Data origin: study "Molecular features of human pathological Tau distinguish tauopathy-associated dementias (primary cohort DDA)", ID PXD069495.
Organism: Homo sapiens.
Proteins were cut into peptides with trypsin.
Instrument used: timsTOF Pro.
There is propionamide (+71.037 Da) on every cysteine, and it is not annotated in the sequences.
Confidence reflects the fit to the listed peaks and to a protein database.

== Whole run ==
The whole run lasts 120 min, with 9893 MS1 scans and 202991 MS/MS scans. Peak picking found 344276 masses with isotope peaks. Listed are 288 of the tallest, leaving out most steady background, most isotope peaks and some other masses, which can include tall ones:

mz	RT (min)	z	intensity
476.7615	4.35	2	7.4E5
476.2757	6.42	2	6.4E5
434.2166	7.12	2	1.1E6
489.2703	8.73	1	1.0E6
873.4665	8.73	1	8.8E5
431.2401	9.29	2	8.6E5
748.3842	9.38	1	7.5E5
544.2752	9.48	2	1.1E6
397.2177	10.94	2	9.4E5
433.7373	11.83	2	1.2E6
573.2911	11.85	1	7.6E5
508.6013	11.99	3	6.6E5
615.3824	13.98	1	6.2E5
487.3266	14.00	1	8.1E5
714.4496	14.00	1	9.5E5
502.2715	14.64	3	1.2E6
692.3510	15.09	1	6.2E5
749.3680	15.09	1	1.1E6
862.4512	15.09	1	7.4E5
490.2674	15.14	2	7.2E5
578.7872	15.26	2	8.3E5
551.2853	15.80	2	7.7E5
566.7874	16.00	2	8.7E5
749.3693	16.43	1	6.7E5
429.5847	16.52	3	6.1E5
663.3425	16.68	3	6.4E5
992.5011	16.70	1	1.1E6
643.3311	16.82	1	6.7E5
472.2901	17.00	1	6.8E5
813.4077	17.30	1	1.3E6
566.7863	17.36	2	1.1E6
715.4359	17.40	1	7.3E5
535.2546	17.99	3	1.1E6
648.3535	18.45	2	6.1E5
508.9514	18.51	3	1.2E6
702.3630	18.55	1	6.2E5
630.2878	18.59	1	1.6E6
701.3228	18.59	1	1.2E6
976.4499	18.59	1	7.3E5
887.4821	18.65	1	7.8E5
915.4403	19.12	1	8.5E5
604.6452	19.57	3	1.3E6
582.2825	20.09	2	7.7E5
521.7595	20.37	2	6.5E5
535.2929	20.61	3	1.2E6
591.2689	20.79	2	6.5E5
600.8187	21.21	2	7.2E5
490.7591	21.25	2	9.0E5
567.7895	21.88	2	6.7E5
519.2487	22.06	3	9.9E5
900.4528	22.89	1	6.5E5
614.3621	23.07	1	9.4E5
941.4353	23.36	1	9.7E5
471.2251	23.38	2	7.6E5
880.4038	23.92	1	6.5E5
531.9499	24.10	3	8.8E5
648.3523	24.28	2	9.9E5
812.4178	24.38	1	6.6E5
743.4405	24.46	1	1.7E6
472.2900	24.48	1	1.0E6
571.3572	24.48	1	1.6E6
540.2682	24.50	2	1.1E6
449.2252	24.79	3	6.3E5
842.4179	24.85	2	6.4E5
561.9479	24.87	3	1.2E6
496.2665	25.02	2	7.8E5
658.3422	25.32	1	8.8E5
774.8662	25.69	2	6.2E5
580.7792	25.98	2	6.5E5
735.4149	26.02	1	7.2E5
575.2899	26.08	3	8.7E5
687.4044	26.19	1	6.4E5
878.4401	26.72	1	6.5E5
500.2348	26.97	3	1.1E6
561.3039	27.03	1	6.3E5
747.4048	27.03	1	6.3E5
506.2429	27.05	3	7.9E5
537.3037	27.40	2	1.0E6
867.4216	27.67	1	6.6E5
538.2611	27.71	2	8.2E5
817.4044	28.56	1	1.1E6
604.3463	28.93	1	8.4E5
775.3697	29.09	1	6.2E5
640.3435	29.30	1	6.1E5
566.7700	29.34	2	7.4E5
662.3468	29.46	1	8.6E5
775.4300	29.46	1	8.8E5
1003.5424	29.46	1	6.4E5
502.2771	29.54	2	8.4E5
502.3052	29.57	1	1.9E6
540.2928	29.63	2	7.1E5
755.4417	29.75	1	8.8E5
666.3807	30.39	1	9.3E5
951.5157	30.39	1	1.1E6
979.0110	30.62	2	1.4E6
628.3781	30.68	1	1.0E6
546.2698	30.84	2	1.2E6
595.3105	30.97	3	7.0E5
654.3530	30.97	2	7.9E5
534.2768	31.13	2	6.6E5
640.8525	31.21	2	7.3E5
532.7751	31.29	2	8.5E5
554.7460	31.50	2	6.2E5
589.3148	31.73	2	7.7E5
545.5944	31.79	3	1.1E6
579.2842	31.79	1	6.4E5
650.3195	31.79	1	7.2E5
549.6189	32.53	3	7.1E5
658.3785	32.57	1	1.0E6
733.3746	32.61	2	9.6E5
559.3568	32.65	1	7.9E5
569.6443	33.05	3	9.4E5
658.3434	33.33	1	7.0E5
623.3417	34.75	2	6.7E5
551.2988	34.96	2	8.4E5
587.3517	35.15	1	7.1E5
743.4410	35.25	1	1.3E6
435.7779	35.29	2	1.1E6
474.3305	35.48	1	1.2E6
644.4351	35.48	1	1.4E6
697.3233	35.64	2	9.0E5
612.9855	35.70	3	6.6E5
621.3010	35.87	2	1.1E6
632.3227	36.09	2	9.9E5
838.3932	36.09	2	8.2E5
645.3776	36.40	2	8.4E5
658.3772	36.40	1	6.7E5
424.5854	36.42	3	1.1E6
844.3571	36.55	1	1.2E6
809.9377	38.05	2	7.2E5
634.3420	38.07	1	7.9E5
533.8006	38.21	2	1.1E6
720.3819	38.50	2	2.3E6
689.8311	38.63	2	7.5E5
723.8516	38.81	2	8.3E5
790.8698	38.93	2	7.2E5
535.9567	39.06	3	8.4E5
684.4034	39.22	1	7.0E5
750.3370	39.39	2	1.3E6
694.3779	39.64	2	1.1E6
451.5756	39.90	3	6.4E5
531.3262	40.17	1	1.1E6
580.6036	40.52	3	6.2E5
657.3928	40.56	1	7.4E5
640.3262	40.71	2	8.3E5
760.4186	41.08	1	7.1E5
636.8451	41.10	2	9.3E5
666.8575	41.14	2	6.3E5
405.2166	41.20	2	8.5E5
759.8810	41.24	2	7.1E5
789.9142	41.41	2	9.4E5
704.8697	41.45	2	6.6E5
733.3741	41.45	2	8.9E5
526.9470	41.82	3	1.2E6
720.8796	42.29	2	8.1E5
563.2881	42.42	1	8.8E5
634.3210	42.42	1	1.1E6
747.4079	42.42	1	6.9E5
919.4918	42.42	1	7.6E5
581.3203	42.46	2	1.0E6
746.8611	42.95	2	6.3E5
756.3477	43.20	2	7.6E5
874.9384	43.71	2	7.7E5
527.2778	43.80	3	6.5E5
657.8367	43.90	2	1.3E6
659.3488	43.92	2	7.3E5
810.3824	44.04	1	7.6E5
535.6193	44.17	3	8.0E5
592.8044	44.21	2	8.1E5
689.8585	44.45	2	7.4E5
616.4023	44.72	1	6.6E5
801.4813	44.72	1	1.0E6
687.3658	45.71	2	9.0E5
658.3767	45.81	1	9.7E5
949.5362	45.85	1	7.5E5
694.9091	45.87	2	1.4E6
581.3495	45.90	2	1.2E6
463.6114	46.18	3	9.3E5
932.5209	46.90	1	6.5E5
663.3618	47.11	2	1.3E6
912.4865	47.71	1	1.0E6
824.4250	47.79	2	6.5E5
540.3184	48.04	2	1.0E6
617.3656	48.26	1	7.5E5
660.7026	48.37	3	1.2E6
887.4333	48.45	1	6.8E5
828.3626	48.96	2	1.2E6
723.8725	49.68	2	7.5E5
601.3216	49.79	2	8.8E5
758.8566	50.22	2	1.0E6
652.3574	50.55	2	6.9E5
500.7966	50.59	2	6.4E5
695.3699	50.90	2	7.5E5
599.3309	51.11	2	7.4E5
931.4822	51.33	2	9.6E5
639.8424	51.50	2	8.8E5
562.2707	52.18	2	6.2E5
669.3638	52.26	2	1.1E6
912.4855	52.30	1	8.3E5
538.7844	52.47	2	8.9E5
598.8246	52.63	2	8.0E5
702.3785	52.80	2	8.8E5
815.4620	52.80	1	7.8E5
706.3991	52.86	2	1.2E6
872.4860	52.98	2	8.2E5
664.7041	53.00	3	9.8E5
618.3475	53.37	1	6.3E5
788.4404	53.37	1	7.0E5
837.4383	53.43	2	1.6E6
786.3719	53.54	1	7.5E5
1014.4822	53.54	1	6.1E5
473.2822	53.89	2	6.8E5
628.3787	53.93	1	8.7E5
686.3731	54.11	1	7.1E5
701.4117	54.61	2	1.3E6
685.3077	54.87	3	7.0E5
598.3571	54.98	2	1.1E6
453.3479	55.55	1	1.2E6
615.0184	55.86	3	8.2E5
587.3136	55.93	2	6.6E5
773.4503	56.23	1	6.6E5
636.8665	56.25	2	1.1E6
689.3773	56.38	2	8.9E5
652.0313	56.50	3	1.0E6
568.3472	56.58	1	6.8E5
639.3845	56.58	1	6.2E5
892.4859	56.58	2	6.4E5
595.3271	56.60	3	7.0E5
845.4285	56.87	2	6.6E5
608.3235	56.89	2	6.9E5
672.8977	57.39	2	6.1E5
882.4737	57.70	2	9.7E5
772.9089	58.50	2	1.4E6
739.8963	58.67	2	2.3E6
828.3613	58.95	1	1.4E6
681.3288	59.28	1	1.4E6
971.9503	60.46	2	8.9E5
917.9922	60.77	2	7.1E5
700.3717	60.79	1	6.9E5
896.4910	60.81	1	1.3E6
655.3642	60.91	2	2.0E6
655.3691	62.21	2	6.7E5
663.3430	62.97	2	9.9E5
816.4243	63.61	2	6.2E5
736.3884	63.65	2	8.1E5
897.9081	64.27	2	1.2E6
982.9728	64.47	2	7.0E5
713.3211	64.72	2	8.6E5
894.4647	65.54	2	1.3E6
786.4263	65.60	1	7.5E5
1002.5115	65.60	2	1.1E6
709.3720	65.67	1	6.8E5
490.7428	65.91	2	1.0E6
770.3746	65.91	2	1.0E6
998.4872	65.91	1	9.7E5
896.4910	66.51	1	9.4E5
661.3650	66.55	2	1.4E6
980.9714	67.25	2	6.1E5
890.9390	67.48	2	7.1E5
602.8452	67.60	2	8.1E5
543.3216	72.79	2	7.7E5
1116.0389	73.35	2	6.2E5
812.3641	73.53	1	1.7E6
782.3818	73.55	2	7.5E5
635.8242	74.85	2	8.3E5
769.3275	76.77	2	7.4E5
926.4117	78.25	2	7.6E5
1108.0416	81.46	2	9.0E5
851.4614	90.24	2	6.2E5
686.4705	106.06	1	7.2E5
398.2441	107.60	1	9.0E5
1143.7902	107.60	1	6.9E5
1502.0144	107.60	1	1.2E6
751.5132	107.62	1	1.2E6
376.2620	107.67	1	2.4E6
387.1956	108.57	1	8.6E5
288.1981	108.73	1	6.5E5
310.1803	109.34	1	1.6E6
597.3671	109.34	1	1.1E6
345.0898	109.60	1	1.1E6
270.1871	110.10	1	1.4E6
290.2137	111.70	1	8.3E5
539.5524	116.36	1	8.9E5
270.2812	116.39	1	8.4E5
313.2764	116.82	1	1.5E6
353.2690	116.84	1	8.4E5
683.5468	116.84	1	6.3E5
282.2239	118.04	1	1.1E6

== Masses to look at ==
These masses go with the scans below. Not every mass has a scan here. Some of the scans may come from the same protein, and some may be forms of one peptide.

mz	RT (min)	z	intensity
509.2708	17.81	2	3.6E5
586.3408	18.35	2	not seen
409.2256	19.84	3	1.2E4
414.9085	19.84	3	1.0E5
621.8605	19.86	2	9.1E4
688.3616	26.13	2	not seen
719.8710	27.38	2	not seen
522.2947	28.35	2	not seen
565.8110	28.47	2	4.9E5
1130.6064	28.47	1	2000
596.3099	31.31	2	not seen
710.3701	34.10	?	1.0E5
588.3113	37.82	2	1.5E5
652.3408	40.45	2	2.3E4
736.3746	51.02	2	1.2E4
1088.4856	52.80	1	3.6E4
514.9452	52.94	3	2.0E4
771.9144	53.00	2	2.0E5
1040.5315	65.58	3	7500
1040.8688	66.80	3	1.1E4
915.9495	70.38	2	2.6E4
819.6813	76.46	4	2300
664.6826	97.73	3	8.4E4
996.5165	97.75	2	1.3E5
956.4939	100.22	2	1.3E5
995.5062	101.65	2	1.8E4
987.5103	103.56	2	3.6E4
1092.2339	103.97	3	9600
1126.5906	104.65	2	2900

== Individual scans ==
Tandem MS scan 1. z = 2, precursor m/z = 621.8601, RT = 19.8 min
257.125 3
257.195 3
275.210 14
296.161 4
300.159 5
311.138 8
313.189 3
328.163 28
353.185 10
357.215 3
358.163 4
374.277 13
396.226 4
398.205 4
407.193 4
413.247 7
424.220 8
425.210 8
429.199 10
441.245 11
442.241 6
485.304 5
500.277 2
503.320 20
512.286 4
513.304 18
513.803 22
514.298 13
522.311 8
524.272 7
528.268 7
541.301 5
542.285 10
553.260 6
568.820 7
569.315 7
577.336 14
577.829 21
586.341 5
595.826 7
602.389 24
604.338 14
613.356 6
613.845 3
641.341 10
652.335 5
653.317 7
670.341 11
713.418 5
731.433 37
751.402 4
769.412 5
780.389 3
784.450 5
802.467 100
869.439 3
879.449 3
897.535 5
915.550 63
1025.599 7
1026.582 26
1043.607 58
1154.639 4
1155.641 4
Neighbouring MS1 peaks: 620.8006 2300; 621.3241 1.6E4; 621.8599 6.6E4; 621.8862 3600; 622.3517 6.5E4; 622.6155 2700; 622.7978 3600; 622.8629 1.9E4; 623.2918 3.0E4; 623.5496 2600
Marked peaks:
275.210 y2
374.277 y3
503.320 y4
602.389 y5
731.433 y6
802.467 y7
915.550 y8
1043.607 y9
522.311 y9^2
586.341 y10^2
328.163 b3
441.245 b4
512.286 b5
869.439 b8
485.304 y4-H2O
713.418 y6-H2O
357.215 y6-H2O^2
784.450 y7-H2O
897.535 y8-H2O
1025.599 y9-H2O
1026.582 y9-NH3
513.304 y9-H2O^2
513.803 y9-NH3^2
1154.639 y10-NH3
577.336 y10-H2O^2
577.829 y10-NH3^2
311.138 b3-NH3
424.220 b4-NH3
257.125 QQ internal
300.159 AEV internal
313.189 QLA internal
358.163 EVE internal
429.199 AEVE internal
1155.641 y10-NH3 M+1
Top hit: AQQLAEVEVKK (99%)
From: Major vault protein (MVP, Q14764)

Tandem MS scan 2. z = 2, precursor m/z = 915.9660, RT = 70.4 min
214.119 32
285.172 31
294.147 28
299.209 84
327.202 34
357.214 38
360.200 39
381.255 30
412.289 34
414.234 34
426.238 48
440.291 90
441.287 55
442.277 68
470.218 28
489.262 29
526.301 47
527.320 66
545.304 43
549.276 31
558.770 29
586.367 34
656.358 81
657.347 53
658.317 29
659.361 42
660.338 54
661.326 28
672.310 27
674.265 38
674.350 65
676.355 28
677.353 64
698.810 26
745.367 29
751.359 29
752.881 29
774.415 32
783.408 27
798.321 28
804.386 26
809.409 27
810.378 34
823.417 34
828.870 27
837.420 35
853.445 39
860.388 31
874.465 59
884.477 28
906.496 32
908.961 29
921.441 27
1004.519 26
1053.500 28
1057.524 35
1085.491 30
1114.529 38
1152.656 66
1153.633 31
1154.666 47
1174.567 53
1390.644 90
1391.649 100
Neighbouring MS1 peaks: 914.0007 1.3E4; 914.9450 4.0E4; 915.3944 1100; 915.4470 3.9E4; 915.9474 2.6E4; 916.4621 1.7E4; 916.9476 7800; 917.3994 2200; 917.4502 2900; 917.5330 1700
Marked peaks:
545.304 y5
674.350 y6
874.465 y8
1174.567 y11
1390.644 y13
837.420 y16^2
214.119 b3
327.202 b4
440.291 b5
527.320 b6
656.358 b7
1057.524 b11
809.409 b9-H2O
299.209 a4
412.289 a5
1391.649 y13 M+1
Top hit: GVGIISEGNETVEDIAAR via the M+1 peak (90%)
From: Sodium/potassium-transporting ATPase subunit alpha-3 (ATP1A3, P13637) (or a close relative)

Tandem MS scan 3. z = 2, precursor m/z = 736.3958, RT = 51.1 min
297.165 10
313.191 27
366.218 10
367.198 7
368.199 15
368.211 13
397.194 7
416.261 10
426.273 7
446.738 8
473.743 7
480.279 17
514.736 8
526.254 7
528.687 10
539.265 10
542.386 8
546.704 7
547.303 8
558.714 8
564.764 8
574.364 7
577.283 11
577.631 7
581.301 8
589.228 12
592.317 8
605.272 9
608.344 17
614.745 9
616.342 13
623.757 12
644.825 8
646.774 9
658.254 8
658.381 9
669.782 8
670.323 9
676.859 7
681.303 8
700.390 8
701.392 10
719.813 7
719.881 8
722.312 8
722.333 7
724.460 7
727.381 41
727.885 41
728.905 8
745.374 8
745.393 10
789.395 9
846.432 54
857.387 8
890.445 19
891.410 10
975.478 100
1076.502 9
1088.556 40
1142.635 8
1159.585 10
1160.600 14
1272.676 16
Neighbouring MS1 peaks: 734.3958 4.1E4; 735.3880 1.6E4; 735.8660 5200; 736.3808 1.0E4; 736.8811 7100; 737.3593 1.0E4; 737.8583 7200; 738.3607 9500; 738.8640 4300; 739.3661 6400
Marked peaks:
416.261 y3
616.342 y5
745.393 y6
846.432 y7
975.478 y8
1088.556 y9
1159.585 y10
1272.676 y11
313.191 b3
366.218 b4-H2O
367.198 b4-NH3
480.279 b5-NH3
608.344 b6-H2O
727.381 prec-H2O^2
727.885 prec-NH3^2
Top hit: QALAIETEAELQR (99%)
From: Major vault protein (MVP, Q14764)

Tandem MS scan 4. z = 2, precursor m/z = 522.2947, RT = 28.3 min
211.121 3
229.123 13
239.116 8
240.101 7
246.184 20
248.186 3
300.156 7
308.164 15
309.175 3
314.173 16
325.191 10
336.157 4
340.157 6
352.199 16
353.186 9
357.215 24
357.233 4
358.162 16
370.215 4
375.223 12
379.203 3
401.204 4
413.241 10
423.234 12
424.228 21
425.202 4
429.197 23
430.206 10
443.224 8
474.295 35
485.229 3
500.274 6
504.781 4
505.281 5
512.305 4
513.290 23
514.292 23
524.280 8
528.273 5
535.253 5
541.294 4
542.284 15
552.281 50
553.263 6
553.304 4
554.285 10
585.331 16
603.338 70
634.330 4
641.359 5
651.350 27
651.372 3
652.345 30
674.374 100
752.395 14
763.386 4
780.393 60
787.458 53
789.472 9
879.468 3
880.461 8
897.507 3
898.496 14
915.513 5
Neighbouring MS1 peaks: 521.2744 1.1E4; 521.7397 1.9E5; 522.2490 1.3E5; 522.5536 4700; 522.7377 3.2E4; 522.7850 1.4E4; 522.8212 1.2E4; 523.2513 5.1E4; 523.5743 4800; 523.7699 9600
Marked peaks:
246.184 y2
375.223 y3
474.295 y4
603.338 y5
674.374 y6
787.458 y7
915.513 y8
370.215 b3
357.215 y3-H2O
585.331 y5-H2O
897.507 y8-H2O
898.496 y8-NH3
239.116 b2-H2O
240.101 b2-NH3
352.199 b3-H2O
353.186 b3-NH3
423.234 b4-H2O
552.281 b5-H2O
553.263 b5-NH3
651.350 b6-H2O
780.393 b7-H2O
879.468 b8-H2O
513.290 prec-H2O^2
300.156 AEV internal
314.173 LAE internal
358.162 EVE internal
413.241 LAEV internal
429.197 AEVE internal
Top hit: QQLAEVEVK (99%)
From: Major vault protein (MVP, Q14764)

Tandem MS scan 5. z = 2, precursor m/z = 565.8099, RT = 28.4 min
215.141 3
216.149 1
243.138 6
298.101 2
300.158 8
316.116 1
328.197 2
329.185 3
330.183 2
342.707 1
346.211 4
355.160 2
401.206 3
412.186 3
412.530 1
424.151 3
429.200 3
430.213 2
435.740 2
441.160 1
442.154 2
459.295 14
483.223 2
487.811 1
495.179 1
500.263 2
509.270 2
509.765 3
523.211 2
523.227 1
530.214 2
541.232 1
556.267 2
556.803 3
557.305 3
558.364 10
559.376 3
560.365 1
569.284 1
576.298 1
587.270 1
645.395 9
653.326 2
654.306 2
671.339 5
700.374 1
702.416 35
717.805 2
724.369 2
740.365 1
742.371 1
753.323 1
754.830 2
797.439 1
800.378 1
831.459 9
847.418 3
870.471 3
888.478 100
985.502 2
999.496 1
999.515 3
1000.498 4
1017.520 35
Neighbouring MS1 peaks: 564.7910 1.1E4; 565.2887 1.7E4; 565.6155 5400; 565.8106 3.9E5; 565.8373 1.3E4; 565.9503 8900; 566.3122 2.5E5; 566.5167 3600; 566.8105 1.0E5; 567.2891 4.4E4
Marked peaks:
346.211 y3
459.295 y4
558.364 y5
645.395 y6
702.416 y7
831.459 y8
888.478 y9
1017.520 y10
509.270 y10^2
243.138 b2
300.158 b3
429.200 b4
328.197 y3-H2O
329.185 y3-NH3
342.707 y7-H2O^2
870.471 y9-H2O
435.740 y9-H2O^2
999.515 y10-H2O
1000.498 y10-NH3
500.263 y10-H2O^2
654.306 b7-H2O
215.141 a2
401.206 a4
556.803 prec-H2O^2
316.116 EGE internal
557.305 prec-H2O^2 M+1
Top hit: IEGEGSVLQAK (99%)
From: Major vault protein (MVP, Q14764)

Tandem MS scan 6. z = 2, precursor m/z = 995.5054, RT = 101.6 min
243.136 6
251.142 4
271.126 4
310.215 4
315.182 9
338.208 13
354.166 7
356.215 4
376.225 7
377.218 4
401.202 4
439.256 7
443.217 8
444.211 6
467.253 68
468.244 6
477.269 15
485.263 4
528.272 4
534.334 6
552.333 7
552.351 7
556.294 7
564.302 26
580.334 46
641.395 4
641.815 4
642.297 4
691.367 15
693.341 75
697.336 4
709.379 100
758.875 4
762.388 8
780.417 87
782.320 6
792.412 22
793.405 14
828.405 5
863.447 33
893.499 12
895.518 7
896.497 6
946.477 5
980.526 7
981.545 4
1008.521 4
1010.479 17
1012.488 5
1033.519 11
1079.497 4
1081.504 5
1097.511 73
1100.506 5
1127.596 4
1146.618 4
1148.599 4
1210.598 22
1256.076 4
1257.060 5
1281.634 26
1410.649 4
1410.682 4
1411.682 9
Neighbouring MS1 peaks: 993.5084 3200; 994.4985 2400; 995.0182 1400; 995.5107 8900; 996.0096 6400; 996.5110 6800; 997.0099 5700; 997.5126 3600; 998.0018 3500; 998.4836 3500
Marked peaks:
376.225 y4
477.269 y5
564.302 y6
693.341 y7
792.412 y8
863.447 y9
1010.479 y10
1097.511 y11
1210.598 y12
1281.634 y13
1410.682 y14
762.388 y15^2
243.136 b2
356.215 b3
467.253 b4
580.334 b5
709.379 b6
780.417 b7
893.499 b8
980.526 b9
1033.519 y11-CH4SO
1079.497 y11-H2O
697.336 y14-NH3^2
338.208 b3-H2O
691.367 b6-H2O
439.256 a4
354.166 E(-h2o)LE internal
401.202 EALS internal
Top hit: ELLE(-h2o)LEALSM(ox)AVESTGTAK (55%); ELLELE(-h2o)ALSM(ox)AVESTGTAK (25%); something else (20%)
The doubt is over which residue is modified.
From: Major vault protein (MVP, Q14764), if the peptide is right

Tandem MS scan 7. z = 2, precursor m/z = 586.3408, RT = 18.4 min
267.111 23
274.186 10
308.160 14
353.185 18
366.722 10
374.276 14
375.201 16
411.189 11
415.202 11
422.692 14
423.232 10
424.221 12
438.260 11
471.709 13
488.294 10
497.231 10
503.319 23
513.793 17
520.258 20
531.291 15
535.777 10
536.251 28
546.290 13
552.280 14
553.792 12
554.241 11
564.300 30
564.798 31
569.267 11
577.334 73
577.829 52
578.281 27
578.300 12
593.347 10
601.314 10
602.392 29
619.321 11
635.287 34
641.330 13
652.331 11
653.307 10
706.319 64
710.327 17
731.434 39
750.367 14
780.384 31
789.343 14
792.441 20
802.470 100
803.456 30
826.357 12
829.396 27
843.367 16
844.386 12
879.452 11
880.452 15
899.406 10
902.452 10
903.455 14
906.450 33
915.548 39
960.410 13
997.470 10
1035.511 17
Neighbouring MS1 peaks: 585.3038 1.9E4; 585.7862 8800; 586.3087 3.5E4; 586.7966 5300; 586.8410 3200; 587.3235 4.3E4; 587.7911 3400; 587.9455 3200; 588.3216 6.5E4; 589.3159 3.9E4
Compared with scan 1, this peptide measures about 71.04 Da lighter. Recurring here: scan 1's y3, y4, y5, y6, y7 and y8.
Marked peaks:
374.276 y3
503.319 y4
602.392 y5
731.434 y6
802.470 y7
915.548 y8
513.793 y9-NH3^2
353.185 b3-NH3
423.232 b4-H2O
424.221 b4-NH3
552.280 b5-H2O
652.331 b6-NH3
780.384 b7-H2O
879.452 b8-H2O
880.452 b8-NH3
577.334 prec-H2O^2
577.829 prec-NH3^2
Top hit: QQLAEVEVKK (99%)
From: Major vault protein (MVP, Q14764)

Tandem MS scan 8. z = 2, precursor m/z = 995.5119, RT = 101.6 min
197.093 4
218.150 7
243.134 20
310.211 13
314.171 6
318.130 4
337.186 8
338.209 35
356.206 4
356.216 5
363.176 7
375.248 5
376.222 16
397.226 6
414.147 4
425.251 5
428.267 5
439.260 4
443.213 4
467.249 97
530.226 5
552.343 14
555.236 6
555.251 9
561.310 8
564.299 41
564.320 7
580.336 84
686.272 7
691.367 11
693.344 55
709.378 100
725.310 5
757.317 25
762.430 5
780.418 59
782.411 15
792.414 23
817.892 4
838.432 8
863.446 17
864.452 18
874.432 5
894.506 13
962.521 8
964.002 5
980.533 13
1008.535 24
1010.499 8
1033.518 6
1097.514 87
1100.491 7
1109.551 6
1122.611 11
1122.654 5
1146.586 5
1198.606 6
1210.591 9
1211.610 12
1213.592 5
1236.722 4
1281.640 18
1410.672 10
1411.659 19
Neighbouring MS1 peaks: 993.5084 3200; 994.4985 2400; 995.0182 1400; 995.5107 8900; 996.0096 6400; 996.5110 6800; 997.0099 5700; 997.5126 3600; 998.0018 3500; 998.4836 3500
Marked peaks:
218.150 y2
376.222 y4
564.299 y6
693.344 y7
792.414 y8
863.446 y9
1010.499 y10
1097.514 y11
1210.591 y12
1281.640 y13
1410.672 y14
817.892 y16^2
874.432 y17^2
243.134 b2
356.216 b3
467.249 b4
580.336 b5
709.378 b6
780.418 b7
980.533 b9
1198.606 b11
1033.518 y11-CH4SO
338.209 b3-H2O
691.367 b6-H2O
962.521 b9-H2O
1109.551 b10-H2O
552.343 a5
314.171 LEA internal
318.130 EST internal
864.452 y9 M+1
Top hit: ELLE(-h2o)LEALSM(ox)AVESTGTAK (70%); ELLELE(-h2o)ALSM(ox)AVESTGTAK (15%)
The doubt is over which residue is modified.
From: Major vault protein (MVP, Q14764)

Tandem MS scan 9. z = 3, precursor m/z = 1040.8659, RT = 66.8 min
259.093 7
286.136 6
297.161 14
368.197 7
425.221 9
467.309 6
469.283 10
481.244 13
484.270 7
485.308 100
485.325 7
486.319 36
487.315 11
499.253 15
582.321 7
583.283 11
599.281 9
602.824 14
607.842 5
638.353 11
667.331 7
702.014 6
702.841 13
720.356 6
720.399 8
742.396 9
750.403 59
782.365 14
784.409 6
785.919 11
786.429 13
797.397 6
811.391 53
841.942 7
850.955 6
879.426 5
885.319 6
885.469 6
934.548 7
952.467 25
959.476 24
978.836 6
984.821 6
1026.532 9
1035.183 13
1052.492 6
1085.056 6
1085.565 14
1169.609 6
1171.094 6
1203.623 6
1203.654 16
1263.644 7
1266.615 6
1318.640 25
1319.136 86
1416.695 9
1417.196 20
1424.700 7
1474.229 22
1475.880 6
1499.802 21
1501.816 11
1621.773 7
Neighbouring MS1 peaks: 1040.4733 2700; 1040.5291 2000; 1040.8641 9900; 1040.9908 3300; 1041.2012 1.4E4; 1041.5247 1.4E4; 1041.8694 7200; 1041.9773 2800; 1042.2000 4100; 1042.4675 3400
Marked peaks:
485.308 y4
934.548 y8
1203.654 y11
1499.802 y14
750.403 y14^2
785.919 y15^2
885.469 y17^2
1085.056 y21^2
499.253 b6
782.365 b9
952.467 b11
1621.773 b18
1318.640 b28^2
1416.695 b30^2
297.161 b4-H2O
481.244 b6-H2O
1035.183 prec-NH3^3
583.283 PQSAQA internal
1085.565 y21^2 M+1
1417.196 b30^2 M+1
Top hit: VASGPSPGEGISPQSAQAPQAPGDNHVVPVLR(cit) (40%); something else (60%)
From: Major vault protein (MVP, Q14764), if the peptide is right

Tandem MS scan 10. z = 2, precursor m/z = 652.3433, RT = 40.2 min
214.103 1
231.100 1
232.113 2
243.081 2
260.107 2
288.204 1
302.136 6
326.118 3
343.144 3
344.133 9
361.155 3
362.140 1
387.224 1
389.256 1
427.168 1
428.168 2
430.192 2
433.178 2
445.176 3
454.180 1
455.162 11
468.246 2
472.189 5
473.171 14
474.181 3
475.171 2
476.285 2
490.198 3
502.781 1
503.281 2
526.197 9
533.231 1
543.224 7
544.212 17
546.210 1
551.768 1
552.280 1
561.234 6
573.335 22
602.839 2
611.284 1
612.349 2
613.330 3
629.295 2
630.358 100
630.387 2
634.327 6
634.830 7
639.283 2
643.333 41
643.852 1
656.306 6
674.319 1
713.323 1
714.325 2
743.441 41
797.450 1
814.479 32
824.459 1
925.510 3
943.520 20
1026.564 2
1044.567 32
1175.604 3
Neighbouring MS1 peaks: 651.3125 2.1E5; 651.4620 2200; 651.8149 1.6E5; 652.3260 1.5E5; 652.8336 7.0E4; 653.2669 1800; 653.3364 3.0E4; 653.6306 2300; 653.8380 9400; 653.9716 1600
Marked peaks:
288.204 y2
389.256 y3
476.285 y4
573.335 y5
630.358 y6
743.441 y7
814.479 y8
943.520 y9
1044.567 y10
1175.604 y11
260.107 b2
361.155 b3
490.198 b4
561.234 b5
674.319 b6
612.349 y6-H2O
613.330 y6-NH3
797.450 y8-NH3
925.510 y9-H2O
1026.564 y10-H2O
243.081 b2-NH3
343.144 b3-H2O
344.133 b3-NH3
472.189 b4-H2O
473.171 b4-NH3
543.224 b5-H2O
544.212 b5-NH3
656.306 b6-H2O
713.323 b7-H2O
232.113 a2
643.333 prec-H2O^2
231.100 TE internal
302.136 TEA internal
362.140 MTE internal
433.178 MTEA internal
Top hit: QMTEAIGPSTIR (99%)
From: Major vault protein (MVP, Q14764)

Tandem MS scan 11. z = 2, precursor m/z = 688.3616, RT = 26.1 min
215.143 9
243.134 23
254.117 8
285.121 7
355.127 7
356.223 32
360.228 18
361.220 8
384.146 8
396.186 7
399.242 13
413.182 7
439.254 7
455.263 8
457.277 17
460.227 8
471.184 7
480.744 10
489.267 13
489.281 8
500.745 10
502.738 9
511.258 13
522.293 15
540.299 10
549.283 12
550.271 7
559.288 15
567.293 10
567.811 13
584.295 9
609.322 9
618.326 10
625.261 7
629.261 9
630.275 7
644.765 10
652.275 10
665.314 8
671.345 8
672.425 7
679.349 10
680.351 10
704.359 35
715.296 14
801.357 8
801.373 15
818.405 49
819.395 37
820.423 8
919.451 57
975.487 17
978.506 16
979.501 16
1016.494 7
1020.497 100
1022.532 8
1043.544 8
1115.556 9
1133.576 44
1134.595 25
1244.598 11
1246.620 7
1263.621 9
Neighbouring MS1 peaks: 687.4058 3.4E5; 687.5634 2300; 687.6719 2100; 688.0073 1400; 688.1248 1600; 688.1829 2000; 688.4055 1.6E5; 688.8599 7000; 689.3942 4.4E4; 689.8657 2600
Marked peaks:
360.228 y4
489.267 y5
704.359 y7
818.405 y8
919.451 y9
460.227 y9^2
1020.497 y10
1133.576 y11
567.293 y11^2
243.134 b2
356.223 b3
1016.494 b9
801.373 y8-NH3
1115.556 y11-H2O
1244.598 y12-H2O
439.254 b4-H2O
540.299 b5-H2O
215.143 a2
679.349 prec-H2O^2
Top hit: IEITTNSQEAAAK (99%)
From: Major vault protein (MVP, Q14764)

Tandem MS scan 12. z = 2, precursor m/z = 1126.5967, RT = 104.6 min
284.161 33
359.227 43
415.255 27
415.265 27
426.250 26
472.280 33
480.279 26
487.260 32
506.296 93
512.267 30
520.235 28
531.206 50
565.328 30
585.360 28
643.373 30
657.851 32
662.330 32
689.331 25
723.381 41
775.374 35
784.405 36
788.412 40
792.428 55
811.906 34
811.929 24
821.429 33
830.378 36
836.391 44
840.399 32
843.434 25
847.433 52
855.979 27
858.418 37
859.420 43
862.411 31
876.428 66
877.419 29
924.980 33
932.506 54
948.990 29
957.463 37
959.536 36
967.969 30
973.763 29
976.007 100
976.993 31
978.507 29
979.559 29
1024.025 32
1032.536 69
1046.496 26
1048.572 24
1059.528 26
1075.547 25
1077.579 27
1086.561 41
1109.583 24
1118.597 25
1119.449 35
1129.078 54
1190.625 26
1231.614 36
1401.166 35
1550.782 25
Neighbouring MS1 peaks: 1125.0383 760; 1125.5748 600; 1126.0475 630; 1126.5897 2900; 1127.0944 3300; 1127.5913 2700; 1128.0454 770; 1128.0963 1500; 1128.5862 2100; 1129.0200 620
Marked peaks:
359.227 y4
506.296 y5
792.428 y8
415.255 b4
775.374 b8
876.428 b9
1086.561 b11
284.161 b3-H2O
858.418 b9-H2O
Top hit: STLITDGSTPINLFNTAFGLLG (90%)
From: Major vault protein (MVP, Q14764)

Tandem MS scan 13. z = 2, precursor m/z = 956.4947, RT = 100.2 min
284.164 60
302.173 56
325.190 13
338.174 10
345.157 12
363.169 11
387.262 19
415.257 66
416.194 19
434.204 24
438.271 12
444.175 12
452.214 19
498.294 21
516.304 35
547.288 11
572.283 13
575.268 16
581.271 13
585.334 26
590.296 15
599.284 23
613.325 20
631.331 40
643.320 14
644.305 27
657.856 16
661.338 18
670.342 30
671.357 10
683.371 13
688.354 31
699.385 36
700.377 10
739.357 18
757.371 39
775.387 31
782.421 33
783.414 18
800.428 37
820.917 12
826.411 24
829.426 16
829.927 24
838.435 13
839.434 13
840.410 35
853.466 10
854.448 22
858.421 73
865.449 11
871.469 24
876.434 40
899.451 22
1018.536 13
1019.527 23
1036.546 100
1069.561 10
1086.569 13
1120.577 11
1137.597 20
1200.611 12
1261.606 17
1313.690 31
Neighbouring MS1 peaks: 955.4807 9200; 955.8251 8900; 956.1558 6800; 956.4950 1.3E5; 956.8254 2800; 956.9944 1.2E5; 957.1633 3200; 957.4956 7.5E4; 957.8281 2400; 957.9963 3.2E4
Relative to scan 12, the neutral mass is about 340.20 Da lighter. The peaks in common include scan 12's b4, b8, b9 and b11. Moved by the same mass: scan 12's y8 to 452.214 (y4 here).
Marked peaks:
338.174 y3
452.214 y4
599.284 y5
826.411 y7
1036.546 y9
1137.597 y10
302.173 b3
415.257 b4
516.304 b5
631.331 b6
688.354 b7
775.387 b8
876.434 b9
1086.569 b11
1200.611 b12
1313.690 b13
434.204 y4-H2O
581.271 y5-H2O
1018.536 y9-H2O
1019.527 y9-NH3
1120.577 y10-NH3
284.164 b3-H2O
498.294 b5-H2O
613.325 b6-H2O
670.342 b7-H2O
757.371 b8-H2O
858.421 b9-H2O
387.262 a4
325.190 PIN internal
345.157 FNT-H2O internal
363.169 FNT internal
438.271 PINL internal
699.385 PINLFN internal
Top hit: STLITDGSTPINLFNTAF (99%)
From: Major vault protein (MVP, Q14764)

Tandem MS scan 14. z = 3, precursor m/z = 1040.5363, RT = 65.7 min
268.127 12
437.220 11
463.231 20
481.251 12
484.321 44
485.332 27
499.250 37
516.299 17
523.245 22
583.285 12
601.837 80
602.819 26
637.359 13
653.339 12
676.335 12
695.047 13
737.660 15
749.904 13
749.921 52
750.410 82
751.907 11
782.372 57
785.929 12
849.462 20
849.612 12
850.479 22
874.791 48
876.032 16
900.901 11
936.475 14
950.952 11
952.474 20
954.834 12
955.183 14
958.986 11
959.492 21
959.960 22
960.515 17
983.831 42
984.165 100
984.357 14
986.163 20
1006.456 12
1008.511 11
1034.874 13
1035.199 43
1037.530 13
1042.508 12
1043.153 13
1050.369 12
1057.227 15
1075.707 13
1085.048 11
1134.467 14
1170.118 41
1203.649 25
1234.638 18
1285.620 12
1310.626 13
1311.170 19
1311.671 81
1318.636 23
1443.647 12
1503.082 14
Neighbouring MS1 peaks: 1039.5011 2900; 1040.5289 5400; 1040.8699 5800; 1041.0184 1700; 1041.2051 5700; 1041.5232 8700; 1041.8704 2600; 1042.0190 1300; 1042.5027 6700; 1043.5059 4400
Marked peaks:
484.321 y4
601.837 y11^2
637.359 y12^2
749.904 y14^2
849.462 y16^2
1311.170 y26^2
983.831 y30^3
499.250 b6
782.372 b9
952.474 b11
1318.636 b28^2
1034.874 prec-NH3^3
583.285 PQSAQA internal
984.165 y30^3 M+1
1035.199 prec-NH3^3 M+1
Top hit: VASGPSPGEGISPQSAQAPQAPGDNHVVPVLR (90%)
From: Major vault protein (MVP, Q14764)

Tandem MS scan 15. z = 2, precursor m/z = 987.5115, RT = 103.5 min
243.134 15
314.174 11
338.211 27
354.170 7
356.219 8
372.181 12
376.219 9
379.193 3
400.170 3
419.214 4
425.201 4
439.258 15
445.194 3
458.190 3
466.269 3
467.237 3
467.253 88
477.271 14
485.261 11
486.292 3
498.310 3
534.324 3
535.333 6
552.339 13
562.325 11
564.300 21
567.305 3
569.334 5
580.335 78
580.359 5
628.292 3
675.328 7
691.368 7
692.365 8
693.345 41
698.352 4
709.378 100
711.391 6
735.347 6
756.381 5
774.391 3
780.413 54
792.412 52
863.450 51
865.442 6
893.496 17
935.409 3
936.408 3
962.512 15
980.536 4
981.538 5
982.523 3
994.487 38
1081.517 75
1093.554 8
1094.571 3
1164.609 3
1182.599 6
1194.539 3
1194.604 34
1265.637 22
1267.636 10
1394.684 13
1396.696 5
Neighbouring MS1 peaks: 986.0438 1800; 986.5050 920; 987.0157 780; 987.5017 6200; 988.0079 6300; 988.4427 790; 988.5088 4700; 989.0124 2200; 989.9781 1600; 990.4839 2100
Marked peaks:
376.219 y4
477.271 y5
564.300 y6
693.345 y7
792.412 y8
863.450 y9
994.487 y10
1081.517 y11
1194.604 y12
1265.637 y13
1394.684 y14
243.134 b2
356.219 b3
467.253 b4
580.335 b5
709.378 b6
780.413 b7
893.496 b8
980.536 b9
1182.599 b11
675.328 y7-H2O
338.211 b3-H2O
562.325 b5-H2O
691.368 b6-H2O
962.512 b9-H2O
1093.554 b10-H2O
1164.609 b11-H2O
439.258 a4
552.339 a5
425.201 E(-h2o)LEA internal
981.538 b9 M+1
Top hit: ELLE(-h2o)LEALSMAVESTGTAK (50%); something else (50%)
From: Major vault protein (MVP, Q14764), if the peptide is right

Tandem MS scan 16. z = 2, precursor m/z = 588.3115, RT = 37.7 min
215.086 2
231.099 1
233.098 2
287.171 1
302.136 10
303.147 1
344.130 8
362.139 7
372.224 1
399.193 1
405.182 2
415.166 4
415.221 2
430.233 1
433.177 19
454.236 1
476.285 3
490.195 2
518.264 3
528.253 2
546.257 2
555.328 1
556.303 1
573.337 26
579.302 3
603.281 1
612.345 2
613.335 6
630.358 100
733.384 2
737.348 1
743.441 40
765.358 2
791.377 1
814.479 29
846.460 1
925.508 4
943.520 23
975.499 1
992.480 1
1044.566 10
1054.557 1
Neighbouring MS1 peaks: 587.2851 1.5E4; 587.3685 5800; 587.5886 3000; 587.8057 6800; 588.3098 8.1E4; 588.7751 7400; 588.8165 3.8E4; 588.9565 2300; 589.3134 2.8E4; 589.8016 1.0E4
Against scan 10, the neutral mass is about 128.06 Da lighter. Shared peaks include that scan's y4, y5, y6, y7, y8, y9 and y10. Moved by the same mass: that scan's b3 to 233.098 (b2 here), b4 to 362.139 (b3 here), b5 to 433.177 (b4 here), b6 to 546.257 (b5 here).
Marked peaks:
476.285 y4
573.337 y5
287.171 y5^2
630.358 y6
743.441 y7
372.224 y7^2
814.479 y8
943.520 y9
1044.566 y10
233.098 b2
362.139 b3
433.177 b4
546.257 b5
603.281 b6
555.328 y5-H2O
556.303 y5-NH3
612.345 y6-H2O
613.335 y6-NH3
925.508 y9-H2O
215.086 b2-H2O
344.130 b3-H2O
415.166 b4-H2O
528.253 b5-H2O
405.182 a4
518.264 a5
579.302 prec-H2O^2
231.099 TE internal
302.136 TEA internal
415.221 TEAI internal
Top hit: MTEAIGPSTIR (99%)
From: Major vault protein (MVP, Q14764)

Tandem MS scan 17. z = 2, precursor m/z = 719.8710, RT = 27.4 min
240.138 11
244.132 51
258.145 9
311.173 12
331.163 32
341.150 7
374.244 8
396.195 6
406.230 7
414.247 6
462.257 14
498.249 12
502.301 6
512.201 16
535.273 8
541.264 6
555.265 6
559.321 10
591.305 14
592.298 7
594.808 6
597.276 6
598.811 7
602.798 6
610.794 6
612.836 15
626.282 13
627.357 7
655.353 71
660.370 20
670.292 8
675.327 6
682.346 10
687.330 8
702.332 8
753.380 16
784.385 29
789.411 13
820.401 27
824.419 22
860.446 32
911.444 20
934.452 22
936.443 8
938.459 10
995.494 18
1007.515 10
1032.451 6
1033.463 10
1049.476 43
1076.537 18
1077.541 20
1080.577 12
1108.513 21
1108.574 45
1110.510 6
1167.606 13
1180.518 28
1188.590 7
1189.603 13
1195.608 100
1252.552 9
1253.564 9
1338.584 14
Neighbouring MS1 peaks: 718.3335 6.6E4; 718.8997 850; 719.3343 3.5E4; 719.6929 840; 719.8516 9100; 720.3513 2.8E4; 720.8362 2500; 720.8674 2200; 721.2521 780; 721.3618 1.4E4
Marked peaks:
244.132 y2
331.163 y3
687.330 y7
784.385 y8
414.247 b4
655.353 b7
995.494 b11
498.249 b11^2
1108.574 b12
1195.608 b13
627.357 a7
1080.577 a12
1167.606 a13
258.145 VAS internal
541.264 PGEGIS internal
Top hit: RVASGPSPGEGISPQ (99%)
From: Major vault protein (MVP, Q14764)

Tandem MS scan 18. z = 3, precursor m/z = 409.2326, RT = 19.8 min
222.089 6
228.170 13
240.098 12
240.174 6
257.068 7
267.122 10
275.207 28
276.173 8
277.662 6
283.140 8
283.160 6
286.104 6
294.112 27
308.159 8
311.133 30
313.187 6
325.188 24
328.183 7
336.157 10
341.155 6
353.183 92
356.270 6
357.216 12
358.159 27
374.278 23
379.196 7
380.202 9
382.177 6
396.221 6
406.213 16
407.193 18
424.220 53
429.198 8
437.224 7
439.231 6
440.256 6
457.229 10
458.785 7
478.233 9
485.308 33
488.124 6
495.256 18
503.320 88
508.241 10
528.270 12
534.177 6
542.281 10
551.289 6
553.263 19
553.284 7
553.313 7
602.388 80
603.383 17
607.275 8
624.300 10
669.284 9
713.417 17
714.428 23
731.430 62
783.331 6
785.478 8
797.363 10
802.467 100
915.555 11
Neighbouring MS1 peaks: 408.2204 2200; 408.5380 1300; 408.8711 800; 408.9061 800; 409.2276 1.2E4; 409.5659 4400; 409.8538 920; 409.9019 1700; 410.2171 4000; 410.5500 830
Marked peaks:
275.207 y2
374.278 y3
503.320 y4
602.388 y5
731.430 y6
802.467 y7
915.555 y8
311.133 b3
424.220 b4
495.256 b5
624.300 b6
485.308 y4-H2O
713.417 y6-H2O
357.216 y6-H2O^2
294.112 b3-NH3
406.213 b4-H2O
407.193 b4-NH3
478.233 b5-NH3
607.275 b6-NH3
283.140 a3
228.170 VK internal
240.098 QQ(-nh3) internal
353.183 QQ(-nh3)L internal
358.159 EVE internal
429.198 AEVE internal
457.229 EVEV internal
Top hit: AQQ(-nh3)LAEVEVKK (35%); AQ(-nh3)QLAEVEVKK (35%); something else (30%)
The doubt is over which residue is modified.
From: Major vault protein (MVP, Q14764), if the peptide is right

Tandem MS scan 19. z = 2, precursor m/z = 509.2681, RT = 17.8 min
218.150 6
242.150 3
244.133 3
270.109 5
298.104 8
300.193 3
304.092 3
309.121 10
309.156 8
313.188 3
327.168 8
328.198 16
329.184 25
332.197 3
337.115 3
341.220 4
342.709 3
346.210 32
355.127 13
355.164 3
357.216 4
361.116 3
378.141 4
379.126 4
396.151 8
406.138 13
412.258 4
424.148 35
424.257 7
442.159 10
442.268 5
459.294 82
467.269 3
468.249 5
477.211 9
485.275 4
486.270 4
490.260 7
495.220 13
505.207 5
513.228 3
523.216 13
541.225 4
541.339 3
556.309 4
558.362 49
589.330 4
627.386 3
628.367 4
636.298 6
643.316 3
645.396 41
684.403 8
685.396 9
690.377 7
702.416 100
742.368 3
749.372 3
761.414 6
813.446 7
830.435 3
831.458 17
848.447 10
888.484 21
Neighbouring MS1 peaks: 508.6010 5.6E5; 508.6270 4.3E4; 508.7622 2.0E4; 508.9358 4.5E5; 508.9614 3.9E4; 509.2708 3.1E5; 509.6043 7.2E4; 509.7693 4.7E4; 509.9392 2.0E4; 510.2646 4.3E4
Relative to scan 5, the neutral mass is about 113.08 Da lighter. Recurring here: that scan's y3, y4, y5, y6, y7, y8 and y9.
Marked peaks:
218.150 y2
346.210 y3
459.294 y4
558.362 y5
645.396 y6
702.416 y7
831.458 y8
888.484 y9
328.198 y3-H2O
329.184 y3-NH3
442.268 y4-NH3
541.339 y5-NH3
627.386 y6-H2O
628.367 y6-NH3
684.403 y7-H2O
685.396 y7-NH3
342.709 y7-H2O^2
813.446 y8-H2O
298.104 b3-H2O
355.127 b4-H2O
442.159 b5-H2O
541.225 b6-H2O
242.150 LQ internal
300.193 SVL internal
313.188 LQA internal
341.220 VLQ internal
357.216 GSVL internal
412.258 VLQA internal
Top hit: EGEGSVLQAK (99%)
From: Major vault protein (MVP, Q14764)

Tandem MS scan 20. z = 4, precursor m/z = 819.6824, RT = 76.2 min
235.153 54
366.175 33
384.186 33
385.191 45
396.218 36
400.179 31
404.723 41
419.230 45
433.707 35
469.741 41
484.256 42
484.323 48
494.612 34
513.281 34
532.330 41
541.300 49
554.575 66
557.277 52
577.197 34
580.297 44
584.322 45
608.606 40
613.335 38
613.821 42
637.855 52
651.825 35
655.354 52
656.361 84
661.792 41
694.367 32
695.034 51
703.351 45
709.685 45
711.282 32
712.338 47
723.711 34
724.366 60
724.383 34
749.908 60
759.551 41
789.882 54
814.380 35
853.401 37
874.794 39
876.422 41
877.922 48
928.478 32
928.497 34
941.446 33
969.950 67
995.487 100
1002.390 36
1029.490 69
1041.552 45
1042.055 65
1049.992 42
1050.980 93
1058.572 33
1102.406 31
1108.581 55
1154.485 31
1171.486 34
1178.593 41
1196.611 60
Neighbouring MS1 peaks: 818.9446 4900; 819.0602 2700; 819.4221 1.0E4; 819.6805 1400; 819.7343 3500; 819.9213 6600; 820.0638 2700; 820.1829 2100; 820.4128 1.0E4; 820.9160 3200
Against scan 14, the neutral mass is about 156.11 Da heavier. Recurring here: that scan's y4 and y14^2. Shifted by that mass: that scan's b6 to 655.354 (b7 here), b11 to 1108.581 (b12 here).
Marked peaks:
484.323 y4
749.908 y14^2
928.497 y18^2
694.367 y20^3
655.354 b7
469.741 b10^2
995.487 b11
1108.581 b12
789.882 b17^2
396.218 b9-H2O^2
1178.593 b13-NH3
Top hit: RVASGPSPGEGISPQSAQAPQAPGDNHVVPVLR (90%)
From: Major vault protein (MVP, Q14764)

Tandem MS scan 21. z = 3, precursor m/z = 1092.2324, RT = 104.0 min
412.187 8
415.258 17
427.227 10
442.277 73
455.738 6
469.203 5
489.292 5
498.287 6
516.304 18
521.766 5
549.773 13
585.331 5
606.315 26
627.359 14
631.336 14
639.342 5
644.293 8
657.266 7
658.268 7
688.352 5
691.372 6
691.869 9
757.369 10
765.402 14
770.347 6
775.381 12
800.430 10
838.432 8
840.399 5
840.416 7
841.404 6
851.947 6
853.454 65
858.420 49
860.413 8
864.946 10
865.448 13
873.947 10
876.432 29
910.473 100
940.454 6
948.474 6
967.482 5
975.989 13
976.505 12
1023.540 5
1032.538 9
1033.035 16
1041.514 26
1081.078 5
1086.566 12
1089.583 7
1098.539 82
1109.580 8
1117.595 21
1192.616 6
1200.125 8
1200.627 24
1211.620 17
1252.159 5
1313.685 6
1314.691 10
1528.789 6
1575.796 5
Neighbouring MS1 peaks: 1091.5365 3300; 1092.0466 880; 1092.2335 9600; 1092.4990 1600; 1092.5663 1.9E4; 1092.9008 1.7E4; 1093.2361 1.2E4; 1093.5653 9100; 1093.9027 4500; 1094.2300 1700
Compared with scan 12, the neutral mass is about 1022.50 Da heavier. Shared peaks include scan 12's b4, b8, b9 and b11. Moved by the same mass: scan 12's y5 to 1528.789 (y15 here).
Marked peaks:
442.277 y4
627.359 y6
853.454 y8
427.227 y8^2
910.473 y9
455.738 y9^2
1041.514 y10
1098.539 y11
549.773 y11^2
1211.620 y12
606.315 y12^2
691.372 y14^2
1528.789 y15
800.430 y16^2
1200.125 y23^2
415.258 b4
516.304 b5
631.336 b6
688.352 b7
775.381 b8
876.432 b9
1086.566 b11
1200.627 b12
1313.685 b13
498.287 b5-H2O
757.369 b8-H2O
858.420 b9-H2O
691.869 y14^2 M+1
Top hit: STLITDGSTPINLFNTAFGLLGMGPEGQPLGR (99%)
From: Major vault protein (MVP, Q14764)

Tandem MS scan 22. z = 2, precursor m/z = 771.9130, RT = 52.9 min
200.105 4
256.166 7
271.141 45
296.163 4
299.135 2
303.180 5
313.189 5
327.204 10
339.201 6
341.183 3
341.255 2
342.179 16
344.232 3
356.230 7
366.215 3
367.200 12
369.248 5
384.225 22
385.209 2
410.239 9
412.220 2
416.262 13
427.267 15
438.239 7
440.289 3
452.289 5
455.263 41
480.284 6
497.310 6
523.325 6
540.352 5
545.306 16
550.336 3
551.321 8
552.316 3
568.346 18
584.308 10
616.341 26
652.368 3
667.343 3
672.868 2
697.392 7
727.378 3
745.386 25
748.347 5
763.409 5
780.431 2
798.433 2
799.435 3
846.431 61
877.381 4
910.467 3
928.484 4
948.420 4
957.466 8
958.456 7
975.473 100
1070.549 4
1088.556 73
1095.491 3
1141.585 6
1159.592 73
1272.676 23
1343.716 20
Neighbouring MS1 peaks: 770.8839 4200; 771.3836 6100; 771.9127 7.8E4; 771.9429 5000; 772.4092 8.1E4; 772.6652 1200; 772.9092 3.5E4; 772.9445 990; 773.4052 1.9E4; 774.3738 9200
Relative to scan 3, the neutral mass is about 71.03 Da heavier. The peaks in common include that scan's y3, y5, y6, y7, y8, y9, y10 and y11. Moved by the same mass: that scan's b3 to 384.225 (b4 here).
Marked peaks:
303.180 y2
416.262 y3
545.306 y4
616.341 y5
745.386 y6
846.431 y7
975.473 y8
1088.556 y9
1159.592 y10
1272.676 y11
1343.716 y12
200.105 b2
271.141 b3
384.225 b4
455.263 b5
568.346 b6
697.392 b7
798.433 b8
727.378 y6-H2O
957.466 y8-H2O
958.456 y8-NH3
1070.549 y9-H2O
1141.585 y10-H2O
366.215 b4-H2O
367.200 b4-NH3
438.239 b5-NH3
550.336 b6-H2O
551.321 b6-NH3
780.431 b8-H2O
910.467 b9-NH3
356.230 a4
427.267 a5
540.352 a6
763.409 prec-NH3^2
256.166 ALA internal
313.189 QAL internal
369.248 ALAI internal
Top hit: AQALAIETEAELQR (99%)
From: Major vault protein (MVP, Q14764)
Probable co-eluting peptide: YALTFAEAQEACR (2+, m/z 772.37): b6 667.343, y7 877.381, y8 948.420, y9 1095.491

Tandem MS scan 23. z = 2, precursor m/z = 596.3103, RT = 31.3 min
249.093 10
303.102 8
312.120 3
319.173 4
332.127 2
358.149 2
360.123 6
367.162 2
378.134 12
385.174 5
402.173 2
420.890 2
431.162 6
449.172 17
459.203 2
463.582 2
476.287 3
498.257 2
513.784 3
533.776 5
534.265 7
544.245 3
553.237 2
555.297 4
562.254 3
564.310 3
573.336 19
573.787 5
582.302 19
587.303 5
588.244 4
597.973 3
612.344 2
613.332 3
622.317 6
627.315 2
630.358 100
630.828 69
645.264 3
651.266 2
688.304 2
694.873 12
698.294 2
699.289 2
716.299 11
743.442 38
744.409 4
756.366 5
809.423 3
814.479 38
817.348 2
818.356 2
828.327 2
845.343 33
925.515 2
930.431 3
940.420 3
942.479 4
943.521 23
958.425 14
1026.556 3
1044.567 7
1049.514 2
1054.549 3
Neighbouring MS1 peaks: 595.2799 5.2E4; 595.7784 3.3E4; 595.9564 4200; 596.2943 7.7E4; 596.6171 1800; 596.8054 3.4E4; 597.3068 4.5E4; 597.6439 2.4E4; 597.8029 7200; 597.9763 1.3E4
Compared with scan 16, the neutral mass is about 16.00 Da heavier. Recurring here: that scan's y4, y5, y6, y7, y8, y9 and y10. Shifted by that mass: scan 16's b2 to 249.093, b3 to 378.134, b4 to 449.172, b5 to 562.254.
Marked peaks:
476.287 y4
573.336 y5
630.358 y6
743.442 y7
814.479 y8
943.521 y9
1044.567 y10
249.093 b2
378.134 b3
449.172 b4
562.254 b5
612.344 y6-H2O
613.332 y6-NH3
925.515 y9-H2O
1026.556 y10-H2O
513.784 y10-H2O^2
360.123 b3-H2O
385.174 b4-CH4SO
431.162 b4-H2O
498.257 b5-CH4SO
544.245 b5-H2O
564.310 prec-CH4SO^2
587.303 prec-H2O^2
Top hit: M(ox)TEAIGPSTIR (99%)
From: Major vault protein (MVP, Q14764)

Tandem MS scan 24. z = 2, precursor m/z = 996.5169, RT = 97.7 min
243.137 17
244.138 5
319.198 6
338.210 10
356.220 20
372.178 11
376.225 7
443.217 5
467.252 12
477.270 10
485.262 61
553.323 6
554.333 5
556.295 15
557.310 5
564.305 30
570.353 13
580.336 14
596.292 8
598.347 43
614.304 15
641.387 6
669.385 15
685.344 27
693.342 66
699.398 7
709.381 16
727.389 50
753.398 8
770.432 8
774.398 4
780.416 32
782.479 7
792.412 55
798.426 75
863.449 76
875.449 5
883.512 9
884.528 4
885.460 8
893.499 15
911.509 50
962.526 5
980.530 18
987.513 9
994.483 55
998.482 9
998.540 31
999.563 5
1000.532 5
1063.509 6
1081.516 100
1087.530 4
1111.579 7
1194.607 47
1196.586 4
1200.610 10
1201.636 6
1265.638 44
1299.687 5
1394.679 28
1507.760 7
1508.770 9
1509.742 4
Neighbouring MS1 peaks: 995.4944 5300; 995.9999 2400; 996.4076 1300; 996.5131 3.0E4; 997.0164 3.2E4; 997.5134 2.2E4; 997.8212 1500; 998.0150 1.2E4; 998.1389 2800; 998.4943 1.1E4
Marked peaks:
319.198 y3
376.225 y4
477.270 y5
564.305 y6
693.342 y7
792.412 y8
863.449 y9
994.483 y10
1081.516 y11
1194.607 y12
1265.638 y13
1394.679 y14
1507.760 y15
875.449 y17^2
243.137 b2
356.220 b3
485.262 b4
598.347 b5
727.389 b6
798.426 b7
911.509 b8
998.540 b9
1200.610 b11
1299.687 b12
774.398 y8-H2O
1063.509 y11-H2O
338.210 b3-H2O
467.252 b4-H2O
580.336 b5-H2O
709.381 b6-H2O
780.416 b7-H2O
893.499 b8-H2O
980.530 b9-H2O
1111.579 b10-H2O
570.353 a5
699.398 a6
770.432 a7
883.512 a8
987.513 prec-H2O^2
372.178 ELE internal
443.217 ELEA internal
1508.770 y15 M+1
Top hit: ELLELEALSMAVESTGTAK (99%)
From: Major vault protein (MVP, Q14764)

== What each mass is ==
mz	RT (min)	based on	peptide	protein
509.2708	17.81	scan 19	EGEGSVLQAK	MVP
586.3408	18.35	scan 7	QQLAEVEVKK	MVP
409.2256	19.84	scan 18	AQQ(-nh3)LAEVEVKK (only a guess)	MVP, if the peptide is right
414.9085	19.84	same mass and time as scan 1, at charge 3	AQQLAEVEVKK	MVP
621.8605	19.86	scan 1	AQQLAEVEVKK	MVP
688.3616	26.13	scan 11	IEITTNSQEAAAK	MVP
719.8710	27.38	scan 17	RVASGPSPGEGISPQ	MVP
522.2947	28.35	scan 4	QQLAEVEVK	MVP
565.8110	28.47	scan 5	IEGEGSVLQAK	MVP
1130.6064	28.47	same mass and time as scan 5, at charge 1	IEGEGSVLQAK	MVP
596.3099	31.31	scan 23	M(ox)TEAIGPSTIR	MVP
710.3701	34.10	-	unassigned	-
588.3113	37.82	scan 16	MTEAIGPSTIR	MVP
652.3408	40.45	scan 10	QMTEAIGPSTIR	MVP
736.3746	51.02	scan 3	QALAIETEAELQR	MVP
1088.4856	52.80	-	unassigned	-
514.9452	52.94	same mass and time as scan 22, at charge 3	AQALAIETEAELQR	MVP
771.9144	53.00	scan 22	AQALAIETEAELQR	MVP
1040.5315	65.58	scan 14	VASGPSPGEGISPQSAQAPQAPGDNHVVPVLR	MVP
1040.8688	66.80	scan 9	VASGPSPGEGISPQSAQAPQAPGDNHVVPVLR(cit) (only a guess)	MVP, if the peptide is right
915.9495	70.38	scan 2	GVGIISEGNETVEDIAAR via the M+1 peak	ATP1A3 (or a close relative)
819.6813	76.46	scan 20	RVASGPSPGEGISPQSAQAPQAPGDNHVVPVLR	MVP
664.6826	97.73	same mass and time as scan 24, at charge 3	ELLELEALSMAVESTGTAK	MVP
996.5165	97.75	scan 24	ELLELEALSMAVESTGTAK	MVP
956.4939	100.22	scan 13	STLITDGSTPINLFNTAF	MVP
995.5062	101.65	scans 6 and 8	ELLE(-h2o)LEALSM(ox)AVESTGTAK (site uncertain)	MVP
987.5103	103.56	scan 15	ELLE(-h2o)LEALSMAVESTGTAK (uncertain)	MVP, if the peptide is right
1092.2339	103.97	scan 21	STLITDGSTPINLFNTAFGLLGMGPEGQPLGR	MVP
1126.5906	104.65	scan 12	STLITDGSTPINLFNTAFGLLG	MVP

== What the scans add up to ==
- Scans 1, 3, 4, 5, 7, 8, 10, 11, 12, 13, 14, 16, 17, 19, 20, 21, 22, 23 and 24: 17 peptides of Major vault protein (MVP, Q14764). These scans cover residues 662-674, 705-723, 735-745, 748-761, 784-794, 797-808 and 829-893 of its 893 residues. Scans 6, 9, 15 and 18 may belong here too.